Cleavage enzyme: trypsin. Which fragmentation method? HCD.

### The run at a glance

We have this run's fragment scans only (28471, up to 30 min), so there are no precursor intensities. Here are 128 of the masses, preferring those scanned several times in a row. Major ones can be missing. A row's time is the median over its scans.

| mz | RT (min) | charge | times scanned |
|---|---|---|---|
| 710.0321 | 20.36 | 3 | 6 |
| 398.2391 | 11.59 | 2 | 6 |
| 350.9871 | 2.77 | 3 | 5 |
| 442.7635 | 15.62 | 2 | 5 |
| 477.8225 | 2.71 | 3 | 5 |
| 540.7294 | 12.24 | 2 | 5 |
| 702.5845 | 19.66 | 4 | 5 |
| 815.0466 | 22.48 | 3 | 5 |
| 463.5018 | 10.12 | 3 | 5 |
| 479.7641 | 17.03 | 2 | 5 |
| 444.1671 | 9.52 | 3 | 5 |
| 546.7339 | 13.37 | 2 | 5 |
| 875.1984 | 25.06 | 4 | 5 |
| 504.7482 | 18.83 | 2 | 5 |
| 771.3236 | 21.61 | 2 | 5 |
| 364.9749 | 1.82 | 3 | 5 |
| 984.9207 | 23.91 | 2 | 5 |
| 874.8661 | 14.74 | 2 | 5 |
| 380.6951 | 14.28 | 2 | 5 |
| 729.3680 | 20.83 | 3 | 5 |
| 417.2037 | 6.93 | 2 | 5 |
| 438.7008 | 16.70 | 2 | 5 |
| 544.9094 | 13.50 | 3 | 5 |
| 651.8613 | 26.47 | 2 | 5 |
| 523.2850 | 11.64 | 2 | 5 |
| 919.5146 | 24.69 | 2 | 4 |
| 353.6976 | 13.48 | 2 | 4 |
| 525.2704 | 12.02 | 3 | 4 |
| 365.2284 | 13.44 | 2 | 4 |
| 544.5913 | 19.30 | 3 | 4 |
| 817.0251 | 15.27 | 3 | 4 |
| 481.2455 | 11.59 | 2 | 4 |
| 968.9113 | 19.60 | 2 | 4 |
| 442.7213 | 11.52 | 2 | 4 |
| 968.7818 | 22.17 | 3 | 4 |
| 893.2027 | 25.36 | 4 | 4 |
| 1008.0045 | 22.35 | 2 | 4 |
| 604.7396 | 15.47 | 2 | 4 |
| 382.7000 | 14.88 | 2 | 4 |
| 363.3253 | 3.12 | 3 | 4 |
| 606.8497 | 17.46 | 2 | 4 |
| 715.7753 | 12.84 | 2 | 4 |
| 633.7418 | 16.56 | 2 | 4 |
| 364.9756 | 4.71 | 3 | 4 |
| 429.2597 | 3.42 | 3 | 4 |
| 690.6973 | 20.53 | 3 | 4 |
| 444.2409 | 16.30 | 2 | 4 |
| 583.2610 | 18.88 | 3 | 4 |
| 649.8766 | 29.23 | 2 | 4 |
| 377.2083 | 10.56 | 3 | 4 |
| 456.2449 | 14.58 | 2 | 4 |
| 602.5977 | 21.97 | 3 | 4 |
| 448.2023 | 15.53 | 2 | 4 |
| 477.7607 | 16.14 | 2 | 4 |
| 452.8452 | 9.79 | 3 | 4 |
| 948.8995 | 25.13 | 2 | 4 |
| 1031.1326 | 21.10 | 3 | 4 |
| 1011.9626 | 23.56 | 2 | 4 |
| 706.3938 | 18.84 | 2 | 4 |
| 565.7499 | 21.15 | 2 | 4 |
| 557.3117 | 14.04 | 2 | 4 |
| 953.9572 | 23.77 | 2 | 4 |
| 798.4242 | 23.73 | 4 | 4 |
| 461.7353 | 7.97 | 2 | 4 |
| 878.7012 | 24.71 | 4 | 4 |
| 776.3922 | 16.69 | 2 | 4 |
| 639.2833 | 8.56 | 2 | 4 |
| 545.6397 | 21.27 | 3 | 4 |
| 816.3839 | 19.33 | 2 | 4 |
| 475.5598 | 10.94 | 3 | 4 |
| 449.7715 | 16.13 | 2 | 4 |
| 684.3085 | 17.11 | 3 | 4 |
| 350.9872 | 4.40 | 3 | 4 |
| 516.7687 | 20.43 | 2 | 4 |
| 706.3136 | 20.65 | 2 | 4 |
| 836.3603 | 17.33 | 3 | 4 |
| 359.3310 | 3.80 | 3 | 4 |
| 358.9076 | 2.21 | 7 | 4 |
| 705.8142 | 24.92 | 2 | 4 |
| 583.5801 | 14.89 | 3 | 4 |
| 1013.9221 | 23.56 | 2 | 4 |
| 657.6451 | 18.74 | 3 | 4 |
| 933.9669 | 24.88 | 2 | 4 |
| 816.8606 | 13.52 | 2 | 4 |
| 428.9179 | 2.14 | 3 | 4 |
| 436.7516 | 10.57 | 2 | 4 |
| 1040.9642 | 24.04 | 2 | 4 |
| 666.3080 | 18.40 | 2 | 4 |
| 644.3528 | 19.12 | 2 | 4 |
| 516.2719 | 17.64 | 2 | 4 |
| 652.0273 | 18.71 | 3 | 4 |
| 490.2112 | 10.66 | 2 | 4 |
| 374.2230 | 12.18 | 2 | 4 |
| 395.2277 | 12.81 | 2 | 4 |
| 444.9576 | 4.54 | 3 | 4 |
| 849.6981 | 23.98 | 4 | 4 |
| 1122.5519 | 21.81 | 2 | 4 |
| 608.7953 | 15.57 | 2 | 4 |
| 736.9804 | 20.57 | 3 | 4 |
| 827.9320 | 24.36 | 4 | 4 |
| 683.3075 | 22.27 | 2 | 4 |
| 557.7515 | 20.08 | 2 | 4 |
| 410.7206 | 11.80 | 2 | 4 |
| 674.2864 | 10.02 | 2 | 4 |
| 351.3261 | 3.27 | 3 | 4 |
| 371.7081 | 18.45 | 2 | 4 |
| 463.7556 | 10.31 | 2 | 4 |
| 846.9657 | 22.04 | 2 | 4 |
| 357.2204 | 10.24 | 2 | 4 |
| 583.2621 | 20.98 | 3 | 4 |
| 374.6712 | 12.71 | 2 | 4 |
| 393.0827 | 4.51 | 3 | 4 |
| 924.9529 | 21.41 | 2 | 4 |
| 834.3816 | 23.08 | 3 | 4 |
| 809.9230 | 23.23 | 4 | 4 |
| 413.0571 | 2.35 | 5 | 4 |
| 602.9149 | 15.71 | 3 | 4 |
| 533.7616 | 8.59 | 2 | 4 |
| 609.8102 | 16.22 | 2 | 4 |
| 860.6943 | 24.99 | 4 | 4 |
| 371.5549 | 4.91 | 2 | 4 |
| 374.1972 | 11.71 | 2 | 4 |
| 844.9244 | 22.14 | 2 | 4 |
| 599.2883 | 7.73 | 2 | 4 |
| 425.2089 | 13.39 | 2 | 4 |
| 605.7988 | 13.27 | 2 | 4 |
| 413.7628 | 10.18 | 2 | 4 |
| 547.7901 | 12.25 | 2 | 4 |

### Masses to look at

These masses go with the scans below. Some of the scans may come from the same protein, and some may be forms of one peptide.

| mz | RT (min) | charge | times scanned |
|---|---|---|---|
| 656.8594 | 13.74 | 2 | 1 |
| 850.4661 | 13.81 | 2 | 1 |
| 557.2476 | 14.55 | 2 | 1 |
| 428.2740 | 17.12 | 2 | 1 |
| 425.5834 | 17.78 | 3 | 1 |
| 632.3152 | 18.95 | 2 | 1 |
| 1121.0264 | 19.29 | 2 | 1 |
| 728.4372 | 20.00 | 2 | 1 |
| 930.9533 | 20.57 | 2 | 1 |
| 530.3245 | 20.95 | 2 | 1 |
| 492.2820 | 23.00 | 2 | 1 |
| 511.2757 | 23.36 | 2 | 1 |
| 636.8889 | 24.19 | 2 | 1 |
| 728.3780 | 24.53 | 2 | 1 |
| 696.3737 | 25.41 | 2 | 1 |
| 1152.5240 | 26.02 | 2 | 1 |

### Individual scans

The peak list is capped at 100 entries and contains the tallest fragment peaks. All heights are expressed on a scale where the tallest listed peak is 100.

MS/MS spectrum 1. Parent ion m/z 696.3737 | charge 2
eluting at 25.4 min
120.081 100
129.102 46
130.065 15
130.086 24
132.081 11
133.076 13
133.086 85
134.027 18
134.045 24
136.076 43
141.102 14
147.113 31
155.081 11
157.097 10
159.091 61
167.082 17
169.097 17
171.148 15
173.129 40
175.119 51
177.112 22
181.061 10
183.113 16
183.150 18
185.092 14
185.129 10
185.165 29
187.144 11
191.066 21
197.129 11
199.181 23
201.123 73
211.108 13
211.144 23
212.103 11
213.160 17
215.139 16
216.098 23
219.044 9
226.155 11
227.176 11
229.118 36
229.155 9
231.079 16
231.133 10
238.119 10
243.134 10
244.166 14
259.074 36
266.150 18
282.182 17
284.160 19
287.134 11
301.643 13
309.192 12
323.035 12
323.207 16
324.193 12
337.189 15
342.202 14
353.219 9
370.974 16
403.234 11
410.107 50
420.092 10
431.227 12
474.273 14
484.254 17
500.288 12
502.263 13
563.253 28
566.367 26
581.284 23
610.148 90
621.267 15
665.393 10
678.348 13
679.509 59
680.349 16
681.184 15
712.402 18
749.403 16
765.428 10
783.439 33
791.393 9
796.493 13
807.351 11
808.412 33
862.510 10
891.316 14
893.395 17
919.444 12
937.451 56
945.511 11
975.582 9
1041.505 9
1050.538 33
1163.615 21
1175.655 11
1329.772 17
Assigned peaks:
- 175.119: y1
- 581.284: y4
- 680.349: y5
- 808.412: y6
- 937.451: y7
- 1050.538: y8
- 1163.615: y9
- 229.118: b2
- 342.202: b3
- 791.393: y6-NH3
- 919.444: y7-H2O
- 211.108: b2-H2O
- 324.193: b3-H2O
- 201.123: a2
- 136.076: imm. Y
- 159.091: imm. W
Putative peptide: EVLLEQVWGYR
Posterior probability: 0.99

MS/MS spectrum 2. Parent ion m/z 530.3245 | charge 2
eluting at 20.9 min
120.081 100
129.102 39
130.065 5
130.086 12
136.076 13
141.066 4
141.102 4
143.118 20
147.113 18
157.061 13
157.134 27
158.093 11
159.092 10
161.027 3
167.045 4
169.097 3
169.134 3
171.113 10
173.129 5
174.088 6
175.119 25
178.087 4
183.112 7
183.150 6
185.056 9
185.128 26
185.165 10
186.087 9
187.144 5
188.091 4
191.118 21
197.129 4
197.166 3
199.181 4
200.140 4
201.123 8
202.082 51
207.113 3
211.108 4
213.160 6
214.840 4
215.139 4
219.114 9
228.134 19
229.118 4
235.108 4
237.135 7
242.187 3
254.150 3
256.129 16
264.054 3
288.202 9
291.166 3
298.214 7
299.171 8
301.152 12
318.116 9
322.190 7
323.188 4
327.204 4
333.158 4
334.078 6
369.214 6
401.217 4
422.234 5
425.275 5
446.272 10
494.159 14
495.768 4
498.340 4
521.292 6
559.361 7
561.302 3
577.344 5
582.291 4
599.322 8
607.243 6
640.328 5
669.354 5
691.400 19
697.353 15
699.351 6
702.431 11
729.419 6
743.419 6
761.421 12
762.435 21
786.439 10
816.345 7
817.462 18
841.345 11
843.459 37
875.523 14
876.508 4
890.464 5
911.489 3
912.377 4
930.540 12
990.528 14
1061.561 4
Assigned peaks:
- 147.113: y1
- 521.292: y5
- 691.400: y7
- 762.435: y8
- 875.523: y9
- 185.128: b2
- 298.214: b3
- 129.102: y1-H2O
- 130.086: y1-NH3
- 242.187: y2-H2O
- 157.134: a2
Putative peptide: ALLAGLSSSLK
Posterior probability: 0.90

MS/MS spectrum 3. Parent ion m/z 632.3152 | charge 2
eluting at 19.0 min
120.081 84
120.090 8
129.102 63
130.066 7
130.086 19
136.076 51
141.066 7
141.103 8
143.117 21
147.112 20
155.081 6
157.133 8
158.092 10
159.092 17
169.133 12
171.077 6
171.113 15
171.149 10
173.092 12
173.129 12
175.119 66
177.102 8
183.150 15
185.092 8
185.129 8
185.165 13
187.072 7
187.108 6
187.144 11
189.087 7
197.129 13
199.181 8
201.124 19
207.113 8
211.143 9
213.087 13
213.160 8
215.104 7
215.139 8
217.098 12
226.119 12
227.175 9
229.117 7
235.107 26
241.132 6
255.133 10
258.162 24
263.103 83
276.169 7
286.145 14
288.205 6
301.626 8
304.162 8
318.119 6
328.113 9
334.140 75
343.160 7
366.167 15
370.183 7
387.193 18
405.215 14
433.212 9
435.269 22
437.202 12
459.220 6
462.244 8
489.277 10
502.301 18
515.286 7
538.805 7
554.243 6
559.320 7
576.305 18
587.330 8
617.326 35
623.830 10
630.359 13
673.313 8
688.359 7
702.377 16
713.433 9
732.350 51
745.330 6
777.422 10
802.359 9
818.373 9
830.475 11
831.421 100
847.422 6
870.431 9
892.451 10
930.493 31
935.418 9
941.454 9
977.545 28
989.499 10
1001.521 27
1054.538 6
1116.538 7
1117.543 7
Assigned peaks:
- 175.119: y1
- 304.162: y2
- 502.301: y4
- 617.326: y5
- 732.350: y6
- 831.421: y7
- 930.493: y8
- 1001.521: y9
- 1116.538: y10
- 263.103: b2
- 334.140: b3
- 433.212: b4
- 158.092: y1-NH3
- 235.107: a2
- 405.215: a4
- 120.081: imm. F
- 1117.543: y10 M+1
Putative peptide: FDAVVDDVVER
Posterior probability: 0.99

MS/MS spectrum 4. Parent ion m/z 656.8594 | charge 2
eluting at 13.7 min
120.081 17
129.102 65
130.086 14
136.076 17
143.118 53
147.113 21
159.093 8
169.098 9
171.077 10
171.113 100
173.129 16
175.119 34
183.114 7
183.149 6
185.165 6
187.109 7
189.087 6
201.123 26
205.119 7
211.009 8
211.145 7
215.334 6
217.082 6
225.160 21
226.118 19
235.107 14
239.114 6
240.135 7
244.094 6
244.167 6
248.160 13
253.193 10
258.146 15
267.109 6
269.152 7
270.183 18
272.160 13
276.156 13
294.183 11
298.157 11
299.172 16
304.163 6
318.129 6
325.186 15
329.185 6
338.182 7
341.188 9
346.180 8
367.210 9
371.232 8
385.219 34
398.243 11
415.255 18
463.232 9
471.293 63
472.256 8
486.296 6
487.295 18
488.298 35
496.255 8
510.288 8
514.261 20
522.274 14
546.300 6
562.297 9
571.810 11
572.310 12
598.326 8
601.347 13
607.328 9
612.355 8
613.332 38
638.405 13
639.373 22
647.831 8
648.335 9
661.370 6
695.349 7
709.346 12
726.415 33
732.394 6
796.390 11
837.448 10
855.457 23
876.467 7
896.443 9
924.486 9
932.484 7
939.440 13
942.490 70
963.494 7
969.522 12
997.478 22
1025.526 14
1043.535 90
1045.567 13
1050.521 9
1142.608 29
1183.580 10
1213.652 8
Assigned peaks:
- 147.113: y1
- 248.160: y2
- 385.219: y3
- 514.261: y4
- 613.332: y5
- 726.415: y6
- 855.457: y7
- 942.490: y8
- 1043.535: y9
- 522.274: y9 2+
- 1142.608: y10
- 571.810: y10 2+
- 1213.652: y11
- 607.328: y11 2+
- 171.113: b2
- 270.183: b3
- 371.232: b4
- 129.102: y1-H2O
- 130.086: y1-NH3
- 367.210: y3-H2O
- 496.255: y4-H2O
- 837.448: y7-H2O
- 924.486: y8-H2O
- 463.232: y8-NH3 2+
- 1025.526: y9-H2O
- 598.326: y11-H2O 2+
- 143.118: a2
- 171.077: int. TS-H2O
- 173.129: int. VT-CO
- 183.114: int. VT-H2O
- 189.087: int. TS
- 201.123: int. VT
- 217.082: int. SE
- 239.114: int. HT
- 267.109: int. EH
- 272.160: int. AVT
- 318.129: int. TSE
- 572.310: y10 2+ M+1
Putative peptide: VAVTSEIVEHTK
Posterior probability: 0.99

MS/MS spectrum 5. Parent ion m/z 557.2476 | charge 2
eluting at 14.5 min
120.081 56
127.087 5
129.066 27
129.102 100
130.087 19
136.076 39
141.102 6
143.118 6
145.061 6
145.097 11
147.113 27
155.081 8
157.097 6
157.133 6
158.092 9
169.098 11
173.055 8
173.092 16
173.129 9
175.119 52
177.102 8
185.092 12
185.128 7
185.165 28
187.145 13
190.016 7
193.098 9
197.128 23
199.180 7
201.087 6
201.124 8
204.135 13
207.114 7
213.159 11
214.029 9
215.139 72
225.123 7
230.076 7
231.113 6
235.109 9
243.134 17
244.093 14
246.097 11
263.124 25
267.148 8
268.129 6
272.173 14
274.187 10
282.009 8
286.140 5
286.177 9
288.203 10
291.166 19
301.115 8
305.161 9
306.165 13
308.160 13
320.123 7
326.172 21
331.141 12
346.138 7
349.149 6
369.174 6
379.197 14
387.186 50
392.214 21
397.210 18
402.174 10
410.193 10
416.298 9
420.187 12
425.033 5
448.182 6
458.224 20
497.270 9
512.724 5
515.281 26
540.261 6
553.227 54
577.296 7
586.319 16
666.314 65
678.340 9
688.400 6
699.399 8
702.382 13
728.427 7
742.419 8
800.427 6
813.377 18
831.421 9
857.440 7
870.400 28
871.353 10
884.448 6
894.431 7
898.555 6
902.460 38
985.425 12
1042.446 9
Assigned peaks:
- 147.113: y1
- 204.135: y2
- 291.166: y3
- 392.214: y4
- 553.227: y5
- 666.314: y6
- 813.377: y7
- 870.400: y8
- 985.425: y9
- 1042.446: y10
- 129.066: b2
- 244.093: b3
- 301.115: b4
- 448.182: b5
- 129.102: y1-H2O
- 130.087: y1-NH3
- 512.724: y10-H2O 2+
- 420.187: a5
- 230.076: int. GDG
- 320.123: int. DGF
- 120.081: imm. F
Putative peptide: AGDGFIC[+58.0055]TSGK
Posterior probability: 0.90

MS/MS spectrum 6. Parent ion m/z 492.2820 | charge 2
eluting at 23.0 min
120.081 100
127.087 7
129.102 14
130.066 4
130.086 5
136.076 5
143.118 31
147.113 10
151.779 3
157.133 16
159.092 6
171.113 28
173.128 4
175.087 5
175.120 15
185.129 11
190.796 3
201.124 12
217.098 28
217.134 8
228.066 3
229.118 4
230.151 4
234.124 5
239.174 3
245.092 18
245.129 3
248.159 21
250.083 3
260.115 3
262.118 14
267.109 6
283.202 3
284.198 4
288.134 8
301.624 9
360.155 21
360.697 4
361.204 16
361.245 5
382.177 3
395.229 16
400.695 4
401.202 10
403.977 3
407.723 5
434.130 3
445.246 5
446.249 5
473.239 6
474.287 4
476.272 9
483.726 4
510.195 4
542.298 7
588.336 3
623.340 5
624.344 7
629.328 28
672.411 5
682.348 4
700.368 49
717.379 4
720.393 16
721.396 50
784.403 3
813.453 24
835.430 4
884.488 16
Assigned peaks:
- 147.113: y1
- 248.159: y2
- 395.229: y3
- 542.298: y4
- 629.328: y5
- 700.368: y6
- 813.453: y7
- 884.488: y8
- 171.113: b2
- 284.198: b3
- 129.102: y1-H2O
- 130.086: y1-NH3
- 230.151: y2-H2O
- 143.118: a2
- 157.133: int. AI-CO
- 185.129: int. AI
- 382.177: int. SFF
- 120.081: imm. F
Putative peptide: VAIASFFTK
Posterior probability: 0.99
Likely also present: FNPFDLTK/2 at m/z 491.26, with b2 262.118, y3 361.245, y4 476.272, y5 623.340, y6 720.393

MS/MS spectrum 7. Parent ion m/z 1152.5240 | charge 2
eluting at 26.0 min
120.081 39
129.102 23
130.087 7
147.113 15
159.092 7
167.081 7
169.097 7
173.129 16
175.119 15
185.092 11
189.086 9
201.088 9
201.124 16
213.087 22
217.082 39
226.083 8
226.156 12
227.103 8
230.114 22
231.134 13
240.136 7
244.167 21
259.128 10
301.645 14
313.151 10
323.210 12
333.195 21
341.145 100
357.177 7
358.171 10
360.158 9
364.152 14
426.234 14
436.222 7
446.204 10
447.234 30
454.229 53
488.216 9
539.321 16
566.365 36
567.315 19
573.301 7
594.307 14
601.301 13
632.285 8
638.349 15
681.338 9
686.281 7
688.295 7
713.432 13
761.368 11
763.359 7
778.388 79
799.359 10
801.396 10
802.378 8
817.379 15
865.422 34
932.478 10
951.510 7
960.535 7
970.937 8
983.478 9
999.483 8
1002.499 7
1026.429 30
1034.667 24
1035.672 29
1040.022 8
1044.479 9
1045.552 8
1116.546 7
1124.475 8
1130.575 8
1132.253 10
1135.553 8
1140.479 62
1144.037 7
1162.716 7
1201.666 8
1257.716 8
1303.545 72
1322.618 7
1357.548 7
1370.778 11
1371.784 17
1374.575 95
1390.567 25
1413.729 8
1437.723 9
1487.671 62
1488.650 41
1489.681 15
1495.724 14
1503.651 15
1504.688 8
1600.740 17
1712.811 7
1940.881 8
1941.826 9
Assigned peaks:
- 147.113: y1
- 333.195: y2
- 447.234: y3
- 594.307: y4
- 681.338: y5
- 778.388: y6
- 865.422: y7
- 1026.429: y8
- 1140.479: y9
- 1303.545: y10
- 1374.575: y11
- 1487.671: y12
- 1600.740: y13
- 1940.881: y16
- 970.937: y16 2+
- 1044.479: y17 2+
- 217.082: b2
- 364.152: b3
- 817.379: b7
- 129.102: y1-H2O
- 130.087: y1-NH3
- 761.368: y6-NH3
- 1357.548: y11-NH3
- 686.281: b6-H2O
- 799.359: b7-H2O
- 983.478: b9-H2O
- 189.086: a2
- 167.081: int. SP-H2O
- 185.092: int. SP
- 213.087: int. PD
- 341.145: int. PDQ
- 357.177: int. DQL
- 360.158: int. FPD
- 446.204: int. PSFN
- 454.229: int. PDQL
- 488.216: int. FPDQ
- 567.315: int. PDQLL
- 632.285: int. PSFNW
- 638.349: int. PDQLLA
- 120.081: imm. F
- 159.092: imm. W
Putative peptide: SEFPDQLLAYNC[+58.0055]SPSFNWK
Posterior probability: 0.90

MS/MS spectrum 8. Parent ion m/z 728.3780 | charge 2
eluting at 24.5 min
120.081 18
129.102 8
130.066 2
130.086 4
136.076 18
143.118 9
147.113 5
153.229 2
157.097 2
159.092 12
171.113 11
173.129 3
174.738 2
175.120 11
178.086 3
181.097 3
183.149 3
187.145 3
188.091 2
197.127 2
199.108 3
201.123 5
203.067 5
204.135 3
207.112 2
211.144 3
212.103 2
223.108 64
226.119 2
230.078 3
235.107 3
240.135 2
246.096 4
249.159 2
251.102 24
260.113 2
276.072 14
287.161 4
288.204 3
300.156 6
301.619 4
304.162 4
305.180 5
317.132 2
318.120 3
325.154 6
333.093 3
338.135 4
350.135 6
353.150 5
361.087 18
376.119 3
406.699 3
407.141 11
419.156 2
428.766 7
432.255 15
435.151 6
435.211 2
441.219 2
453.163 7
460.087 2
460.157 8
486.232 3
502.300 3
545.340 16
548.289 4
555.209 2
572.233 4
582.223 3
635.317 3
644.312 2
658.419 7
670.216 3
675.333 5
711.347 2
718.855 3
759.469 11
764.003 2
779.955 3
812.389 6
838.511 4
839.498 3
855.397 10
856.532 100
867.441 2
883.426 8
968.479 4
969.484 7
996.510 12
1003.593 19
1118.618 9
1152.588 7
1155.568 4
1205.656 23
Assigned peaks:
- 175.120: y1
- 288.204: y2
- 432.255: y4
- 545.340: y5
- 658.419: y6
- 759.469: y7
- 856.532: y8
- 428.766: y8 2+
- 1003.593: y9
- 502.300: y9 2+
- 1118.618: y10
- 1205.656: y11
- 251.102: b2
- 338.135: b3
- 453.163: b4
- 838.511: y8-H2O
- 839.498: y8-NH3
- 435.151: b4-H2O
- 582.223: b5-H2O
- 223.108: a2
- 143.118: int. IG-CO
- 171.113: int. IG
- 173.129: int. SI-CO
- 181.097: int. PT-H2O
- 199.108: int. PT
- 201.123: int. SI
- 203.067: int. SD
- 350.135: int. SDF
- 120.081: imm. F
- 136.076: imm. Y
Putative peptide: SYSDFPTIIGSIR
Posterior probability: 0.99

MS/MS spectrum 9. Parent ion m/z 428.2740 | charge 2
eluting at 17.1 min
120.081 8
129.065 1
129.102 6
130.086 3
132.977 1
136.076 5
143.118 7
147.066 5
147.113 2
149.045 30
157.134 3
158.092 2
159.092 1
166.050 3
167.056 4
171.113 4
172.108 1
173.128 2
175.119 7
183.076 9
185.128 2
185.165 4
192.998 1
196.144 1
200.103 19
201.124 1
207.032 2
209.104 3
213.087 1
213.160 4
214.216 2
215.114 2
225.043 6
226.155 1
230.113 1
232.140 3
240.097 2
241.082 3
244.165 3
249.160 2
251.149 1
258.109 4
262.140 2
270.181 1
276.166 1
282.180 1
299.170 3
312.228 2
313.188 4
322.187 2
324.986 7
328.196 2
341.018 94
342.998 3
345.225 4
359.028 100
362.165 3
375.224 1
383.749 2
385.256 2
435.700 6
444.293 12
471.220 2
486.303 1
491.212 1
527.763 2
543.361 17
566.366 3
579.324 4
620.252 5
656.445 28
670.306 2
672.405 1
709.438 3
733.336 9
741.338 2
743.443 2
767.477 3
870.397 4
Assigned peaks:
- 175.119: y1
- 232.140: y2
- 345.225: y3
- 444.293: y4
- 543.361: y5
- 656.445: y6
- 200.103: b2
- 313.188: b3
- 158.092: y1-NH3
- 215.114: y2-NH3
- 328.196: y3-NH3
- 767.477: y7-NH3
- 183.076: b2-NH3
- 172.108: a2
- 270.181: int. VLG
- 312.228: int. LVV
Putative peptide: AQLVVLGR
Posterior probability: 0.99

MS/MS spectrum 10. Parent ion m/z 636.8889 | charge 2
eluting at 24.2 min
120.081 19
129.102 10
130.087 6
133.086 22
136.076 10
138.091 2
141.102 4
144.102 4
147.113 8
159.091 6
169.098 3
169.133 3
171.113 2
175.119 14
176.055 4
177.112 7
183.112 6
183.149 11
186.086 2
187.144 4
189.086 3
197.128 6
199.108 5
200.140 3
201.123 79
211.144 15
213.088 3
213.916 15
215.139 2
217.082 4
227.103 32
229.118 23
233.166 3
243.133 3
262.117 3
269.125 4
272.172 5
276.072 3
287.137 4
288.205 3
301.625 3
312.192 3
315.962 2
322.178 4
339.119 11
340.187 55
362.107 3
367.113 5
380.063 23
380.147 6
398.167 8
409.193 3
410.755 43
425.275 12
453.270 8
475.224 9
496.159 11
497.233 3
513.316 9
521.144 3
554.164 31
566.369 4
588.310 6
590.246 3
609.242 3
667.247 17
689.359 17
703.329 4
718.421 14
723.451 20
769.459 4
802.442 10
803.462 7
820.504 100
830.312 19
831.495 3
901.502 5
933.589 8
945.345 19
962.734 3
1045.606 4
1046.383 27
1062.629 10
Assigned peaks:
- 175.119: y1
- 288.205: y2
- 513.316: y5
- 723.451: y7
- 820.504: y8
- 410.755: y8 2+
- 933.589: y9
- 1062.629: y10
- 211.144: b2
- 340.187: b3
- 453.270: b4
- 1045.606: y10-NH3
- 322.178: b3-H2O
- 183.149: a2
- 312.192: a3
- 425.275: a4
Putative peptide: LPELPPLPAGLR
Posterior probability: 0.99

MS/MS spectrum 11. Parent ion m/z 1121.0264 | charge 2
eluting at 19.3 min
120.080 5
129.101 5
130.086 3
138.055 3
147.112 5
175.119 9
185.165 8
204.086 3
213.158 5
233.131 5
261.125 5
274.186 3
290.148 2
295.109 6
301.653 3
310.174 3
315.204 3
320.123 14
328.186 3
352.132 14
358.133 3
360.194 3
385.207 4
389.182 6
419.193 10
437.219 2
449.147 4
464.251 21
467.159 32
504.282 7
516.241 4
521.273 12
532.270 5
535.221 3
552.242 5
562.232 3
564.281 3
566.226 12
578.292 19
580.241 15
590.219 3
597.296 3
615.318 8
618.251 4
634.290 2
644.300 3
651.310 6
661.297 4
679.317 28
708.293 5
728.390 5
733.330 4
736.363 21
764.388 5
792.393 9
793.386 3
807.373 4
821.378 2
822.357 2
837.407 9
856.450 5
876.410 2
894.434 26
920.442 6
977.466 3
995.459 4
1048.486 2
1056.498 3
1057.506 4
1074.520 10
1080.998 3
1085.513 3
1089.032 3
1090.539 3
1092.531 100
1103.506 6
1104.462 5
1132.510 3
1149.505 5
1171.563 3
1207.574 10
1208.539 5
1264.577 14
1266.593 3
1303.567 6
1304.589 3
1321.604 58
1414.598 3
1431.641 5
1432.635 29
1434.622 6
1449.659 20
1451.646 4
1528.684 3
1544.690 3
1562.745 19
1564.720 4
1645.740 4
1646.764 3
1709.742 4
Assigned peaks:
- 147.112: y1
- 310.174: y2
- 464.251: y4
- 521.273: y5
- 578.292: y6
- 736.363: y8
- 837.407: y9
- 894.434: y10
- 995.459: y11
- 1092.531: y12
- 1207.574: y13
- 1264.577: y14
- 1321.604: y15
- 661.297: y15 2+
- 1449.659: y16
- 213.158: b2
- 328.186: b3
- 385.207: b4
- 532.270: b5
- 679.317: b6
- 792.393: b7
- 920.442: b8
- 977.466: b9
- 1149.505: b11
- 1562.745: b16
- 129.101: y1-H2O
- 130.086: y1-NH3
- 876.410: y10-H2O
- 1074.520: y12-H2O
- 1303.567: y15-H2O
- 1304.589: y15-NH3
- 1431.641: y16-H2O
- 1432.635: y16-NH3
- 728.390: b7-CH4SO
- 856.450: b8-CH4SO
- 1132.510: b11-NH3
- 1544.690: b16-H2O
- 1645.740: b17-H2O
- 1646.764: b17-NH3
- 185.165: a2
- 504.282: a5
- 1089.032: parent-CH4SO 2+
- 233.131: int. M(ox)I-CO
- 261.125: int. M(ox)I
- 295.109: int. FM(ox)
- 320.123: int. DGF
- 352.132: int. GFM(ox)
- 358.133: int. QGGD
- 389.182: int. M(ox)IQ
- 467.159: int. DGFM(ox)
- 120.080: imm. F
Putative peptide: VIDGFM(ox)IQGGDPTGTGTGGPGYK
Posterior probability: 0.99

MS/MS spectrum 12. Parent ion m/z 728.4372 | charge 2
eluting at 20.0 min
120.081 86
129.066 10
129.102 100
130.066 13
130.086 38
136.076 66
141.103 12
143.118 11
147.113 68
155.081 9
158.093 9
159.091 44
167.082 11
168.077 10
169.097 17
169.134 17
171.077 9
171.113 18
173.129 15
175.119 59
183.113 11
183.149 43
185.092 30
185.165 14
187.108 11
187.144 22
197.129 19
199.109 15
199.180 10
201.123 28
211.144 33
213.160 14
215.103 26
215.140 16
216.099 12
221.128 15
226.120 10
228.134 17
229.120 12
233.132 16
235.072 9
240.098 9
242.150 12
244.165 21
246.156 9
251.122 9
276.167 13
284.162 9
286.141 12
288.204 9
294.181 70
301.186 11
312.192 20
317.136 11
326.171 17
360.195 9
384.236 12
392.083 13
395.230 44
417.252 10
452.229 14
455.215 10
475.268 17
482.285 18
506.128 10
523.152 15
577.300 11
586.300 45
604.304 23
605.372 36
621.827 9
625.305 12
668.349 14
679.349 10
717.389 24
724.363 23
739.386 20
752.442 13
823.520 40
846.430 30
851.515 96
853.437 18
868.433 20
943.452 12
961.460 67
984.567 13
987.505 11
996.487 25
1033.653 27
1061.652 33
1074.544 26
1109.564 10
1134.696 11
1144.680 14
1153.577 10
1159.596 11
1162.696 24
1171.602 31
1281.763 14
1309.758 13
Assigned peaks:
- 147.113: y1
- 294.181: y2
- 395.230: y3
- 605.372: y5
- 129.066: b2
- 228.134: b3
- 384.236: b4
- 752.442: b8
- 851.515: b9
- 1061.652: b11
- 1162.696: b12
- 1309.758: b13
- 129.102: y1-H2O
- 130.086: y1-NH3
- 417.252: b9-H2O 2+
- 1144.680: b12-H2O
- 823.520: a9
- 1033.653: a11
- 1134.696: a12
- 1281.763: a13
- 312.192: int. PIT
- 120.081: imm. F
Putative peptide: AGVRPGLTVPITFK
Posterior probability: 0.99

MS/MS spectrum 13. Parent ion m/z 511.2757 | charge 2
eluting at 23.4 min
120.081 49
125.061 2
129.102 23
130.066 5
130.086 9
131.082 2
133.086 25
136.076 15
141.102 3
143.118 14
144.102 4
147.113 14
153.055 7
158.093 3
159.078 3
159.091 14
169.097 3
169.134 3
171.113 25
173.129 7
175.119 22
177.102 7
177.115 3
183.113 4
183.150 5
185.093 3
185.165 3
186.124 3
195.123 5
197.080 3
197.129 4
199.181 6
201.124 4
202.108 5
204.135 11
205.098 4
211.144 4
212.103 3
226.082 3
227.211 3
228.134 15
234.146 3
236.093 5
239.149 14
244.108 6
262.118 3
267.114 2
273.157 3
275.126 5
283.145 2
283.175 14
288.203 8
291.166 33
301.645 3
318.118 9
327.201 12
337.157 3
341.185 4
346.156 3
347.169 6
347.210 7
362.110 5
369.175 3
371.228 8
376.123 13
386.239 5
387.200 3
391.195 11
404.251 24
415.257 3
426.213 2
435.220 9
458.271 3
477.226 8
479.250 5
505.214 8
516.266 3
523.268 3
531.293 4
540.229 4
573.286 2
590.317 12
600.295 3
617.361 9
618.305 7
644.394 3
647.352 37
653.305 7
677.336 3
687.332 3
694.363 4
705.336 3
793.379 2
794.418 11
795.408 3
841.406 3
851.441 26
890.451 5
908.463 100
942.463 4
Assigned peaks:
- 147.113: y1
- 204.135: y2
- 291.166: y3
- 404.251: y4
- 647.352: y6
- 794.418: y7
- 851.441: y8
- 908.463: y9
- 171.113: b2
- 228.134: b3
- 618.305: b6
- 129.102: y1-H2O
- 130.086: y1-NH3
- 186.124: y2-H2O
- 273.157: y3-H2O
- 386.239: y4-H2O
- 890.451: y9-H2O
- 600.295: b6-H2O
- 143.118: a2
- 173.129: int. LS-CO
- 177.102: int. GF-CO
- 183.113: int. LS-H2O
- 201.124: int. LS
- 205.098: int. GF
- 244.108: int. GW
- 262.118: int. GGF
- 387.200: int. WLS
- 120.081: imm. F
- 159.091: imm. W
Putative peptide: IGGFGWLSGK
Posterior probability: 0.99

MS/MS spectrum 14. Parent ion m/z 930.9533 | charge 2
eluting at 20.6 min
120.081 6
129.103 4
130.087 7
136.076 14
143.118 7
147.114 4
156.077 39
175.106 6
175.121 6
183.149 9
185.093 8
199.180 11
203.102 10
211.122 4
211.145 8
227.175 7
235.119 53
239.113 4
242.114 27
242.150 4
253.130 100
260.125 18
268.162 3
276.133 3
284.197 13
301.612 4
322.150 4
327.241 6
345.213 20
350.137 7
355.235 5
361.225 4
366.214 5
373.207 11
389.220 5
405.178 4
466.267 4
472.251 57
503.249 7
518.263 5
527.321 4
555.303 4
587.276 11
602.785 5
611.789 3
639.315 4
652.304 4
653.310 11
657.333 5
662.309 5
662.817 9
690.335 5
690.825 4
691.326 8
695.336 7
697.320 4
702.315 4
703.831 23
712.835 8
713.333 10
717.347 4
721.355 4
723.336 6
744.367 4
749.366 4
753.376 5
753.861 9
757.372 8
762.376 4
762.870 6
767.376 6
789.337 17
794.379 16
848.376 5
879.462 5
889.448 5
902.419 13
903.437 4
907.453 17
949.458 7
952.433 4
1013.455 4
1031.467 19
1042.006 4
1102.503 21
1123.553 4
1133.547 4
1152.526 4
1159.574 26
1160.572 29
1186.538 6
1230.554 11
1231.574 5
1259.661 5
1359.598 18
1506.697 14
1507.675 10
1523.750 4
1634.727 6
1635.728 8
Assigned peaks:
- 175.121: y1
- 472.251: y4
- 587.276: y5
- 702.315: y6
- 789.337: y7
- 902.419: y8
- 1031.467: y9
- 1102.503: y10
- 1230.554: y11
- 1359.598: y12
- 1634.727: y15
- 227.175: b2
- 284.197: b3
- 355.235: b4
- 1013.455: y9-H2O
- 199.180: a2
- 327.241: a4
- 242.150: int. LGA
- 276.133: int. GAF
- 389.220: int. LGAF
- 405.178: int. FEQ
- 120.081: imm. F
- 1635.728: y15 M+1
Putative peptide: ILGAFEQAELSDDPAER
Posterior probability: 0.99

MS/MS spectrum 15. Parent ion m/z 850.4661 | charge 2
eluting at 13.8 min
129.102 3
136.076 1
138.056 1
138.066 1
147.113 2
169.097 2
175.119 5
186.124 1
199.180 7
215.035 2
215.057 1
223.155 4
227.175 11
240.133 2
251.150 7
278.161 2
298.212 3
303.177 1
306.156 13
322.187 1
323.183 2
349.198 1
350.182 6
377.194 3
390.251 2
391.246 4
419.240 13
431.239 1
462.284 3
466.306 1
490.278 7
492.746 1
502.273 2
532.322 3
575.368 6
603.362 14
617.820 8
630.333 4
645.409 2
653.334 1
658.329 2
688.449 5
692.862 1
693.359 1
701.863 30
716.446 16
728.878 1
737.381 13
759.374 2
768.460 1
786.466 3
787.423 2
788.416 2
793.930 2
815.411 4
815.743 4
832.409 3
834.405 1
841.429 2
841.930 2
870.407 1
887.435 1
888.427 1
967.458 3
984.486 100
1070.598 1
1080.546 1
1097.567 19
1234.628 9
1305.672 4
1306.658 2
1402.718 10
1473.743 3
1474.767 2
Assigned peaks:
- 175.119: y1
- 303.177: y2
- 431.239: y3
- 502.273: y4
- 630.333: y5
- 759.374: y6
- 887.435: y7
- 984.486: y8
- 492.746: y8 2+
- 1097.567: y9
- 1234.628: y10
- 617.820: y10 2+
- 1305.672: y11
- 653.334: y11 2+
- 1402.718: y12
- 701.863: y12 2+
- 1473.743: y13
- 737.381: y13 2+
- 793.930: y14 2+
- 227.175: b2
- 298.212: b3
- 466.306: b5
- 603.362: b6
- 716.446: b7
- 1070.598: b10
- 870.407: y7-NH3
- 967.458: y8-NH3
- 1080.546: y9-NH3
- 692.862: y12-H2O 2+
- 199.180: a2
- 575.368: a6
- 688.449: a7
- 169.097: int. AP
- 223.155: int. HL-CO
- 240.133: int. APA
- 251.150: int. HL
- 306.156: int. PAH
- 322.187: int. AHL
- 377.194: int. APAH
- 419.240: int. PAHL
- 693.359: y12-H2O 2+ M+1
Putative peptide: ILAPAHLPQEQAQQR
Posterior probability: 0.99

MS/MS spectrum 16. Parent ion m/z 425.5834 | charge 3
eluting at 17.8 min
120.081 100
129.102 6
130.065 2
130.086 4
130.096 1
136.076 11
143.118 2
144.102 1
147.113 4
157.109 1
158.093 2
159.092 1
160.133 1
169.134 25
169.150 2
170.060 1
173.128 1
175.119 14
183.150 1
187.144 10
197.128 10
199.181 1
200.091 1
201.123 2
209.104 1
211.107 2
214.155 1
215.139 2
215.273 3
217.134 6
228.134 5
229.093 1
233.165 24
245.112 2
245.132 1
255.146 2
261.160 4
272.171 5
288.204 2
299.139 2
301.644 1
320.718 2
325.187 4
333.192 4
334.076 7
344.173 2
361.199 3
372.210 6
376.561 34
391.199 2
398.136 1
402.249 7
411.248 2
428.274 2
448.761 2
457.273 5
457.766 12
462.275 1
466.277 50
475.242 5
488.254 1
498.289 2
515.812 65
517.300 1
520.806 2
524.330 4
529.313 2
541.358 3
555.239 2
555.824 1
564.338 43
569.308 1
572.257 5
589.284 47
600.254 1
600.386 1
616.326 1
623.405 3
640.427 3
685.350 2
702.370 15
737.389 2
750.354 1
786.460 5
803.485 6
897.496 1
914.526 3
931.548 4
Assigned peaks:
- 175.119: y1
- 272.171: y2
- 428.274: y3
- 541.358: y4
- 640.427: y5
- 320.718: y5 2+
- 803.485: y6
- 402.249: y6 2+
- 931.548: y7
- 466.277: y7 2+
- 515.812: y8 2+
- 564.338: y9 2+
- 376.561: y9 3+
- 157.109: y1-H2O
- 158.093: y1-NH3
- 255.146: y2-NH3
- 411.248: y3-NH3
- 524.330: y4-NH3
- 623.405: y5-NH3
- 786.460: y6-NH3
- 914.526: y7-NH3
- 457.766: y7-NH3 2+
- 555.824: y9-NH3 2+
- 217.134: a2
- 169.134: int. PV-CO
- 197.128: int. PV
- 228.134: int. VQ
- 325.187: int. PVQ
- 391.199: int. VQY
- 488.254: int. PVQY
- 120.081: imm. F
- 136.076: imm. Y
Putative peptide: FPVQYVIRPR
Posterior probability: 0.99

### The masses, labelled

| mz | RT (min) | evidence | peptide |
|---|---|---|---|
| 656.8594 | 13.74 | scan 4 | VAVTSEIVEHTK |
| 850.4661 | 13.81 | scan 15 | ILAPAHLPQEQAQQR |
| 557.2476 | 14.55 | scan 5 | AGDGFIC[+58.0055]TSGK |
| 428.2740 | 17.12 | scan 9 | AQLVVLGR |
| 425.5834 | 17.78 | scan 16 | FPVQYVIRPR |
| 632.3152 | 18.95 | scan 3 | FDAVVDDVVER |
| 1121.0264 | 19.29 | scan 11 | VIDGFM(ox)IQGGDPTGTGTGGPGYK |
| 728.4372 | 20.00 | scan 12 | AGVRPGLTVPITFK |
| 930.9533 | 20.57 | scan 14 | ILGAFEQAELSDDPAER |
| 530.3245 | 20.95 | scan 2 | ALLAGLSSSLK |
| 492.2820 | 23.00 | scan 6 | VAIASFFTK |
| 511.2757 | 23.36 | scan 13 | IGGFGWLSGK |
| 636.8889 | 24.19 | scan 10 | LPELPPLPAGLR |
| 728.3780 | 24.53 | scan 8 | SYSDFPTIIGSIR |
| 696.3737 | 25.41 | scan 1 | EVLLEQVWGYR |
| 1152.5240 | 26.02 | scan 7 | SEFPDQLLAYNC[+58.0055]SPSFNWK |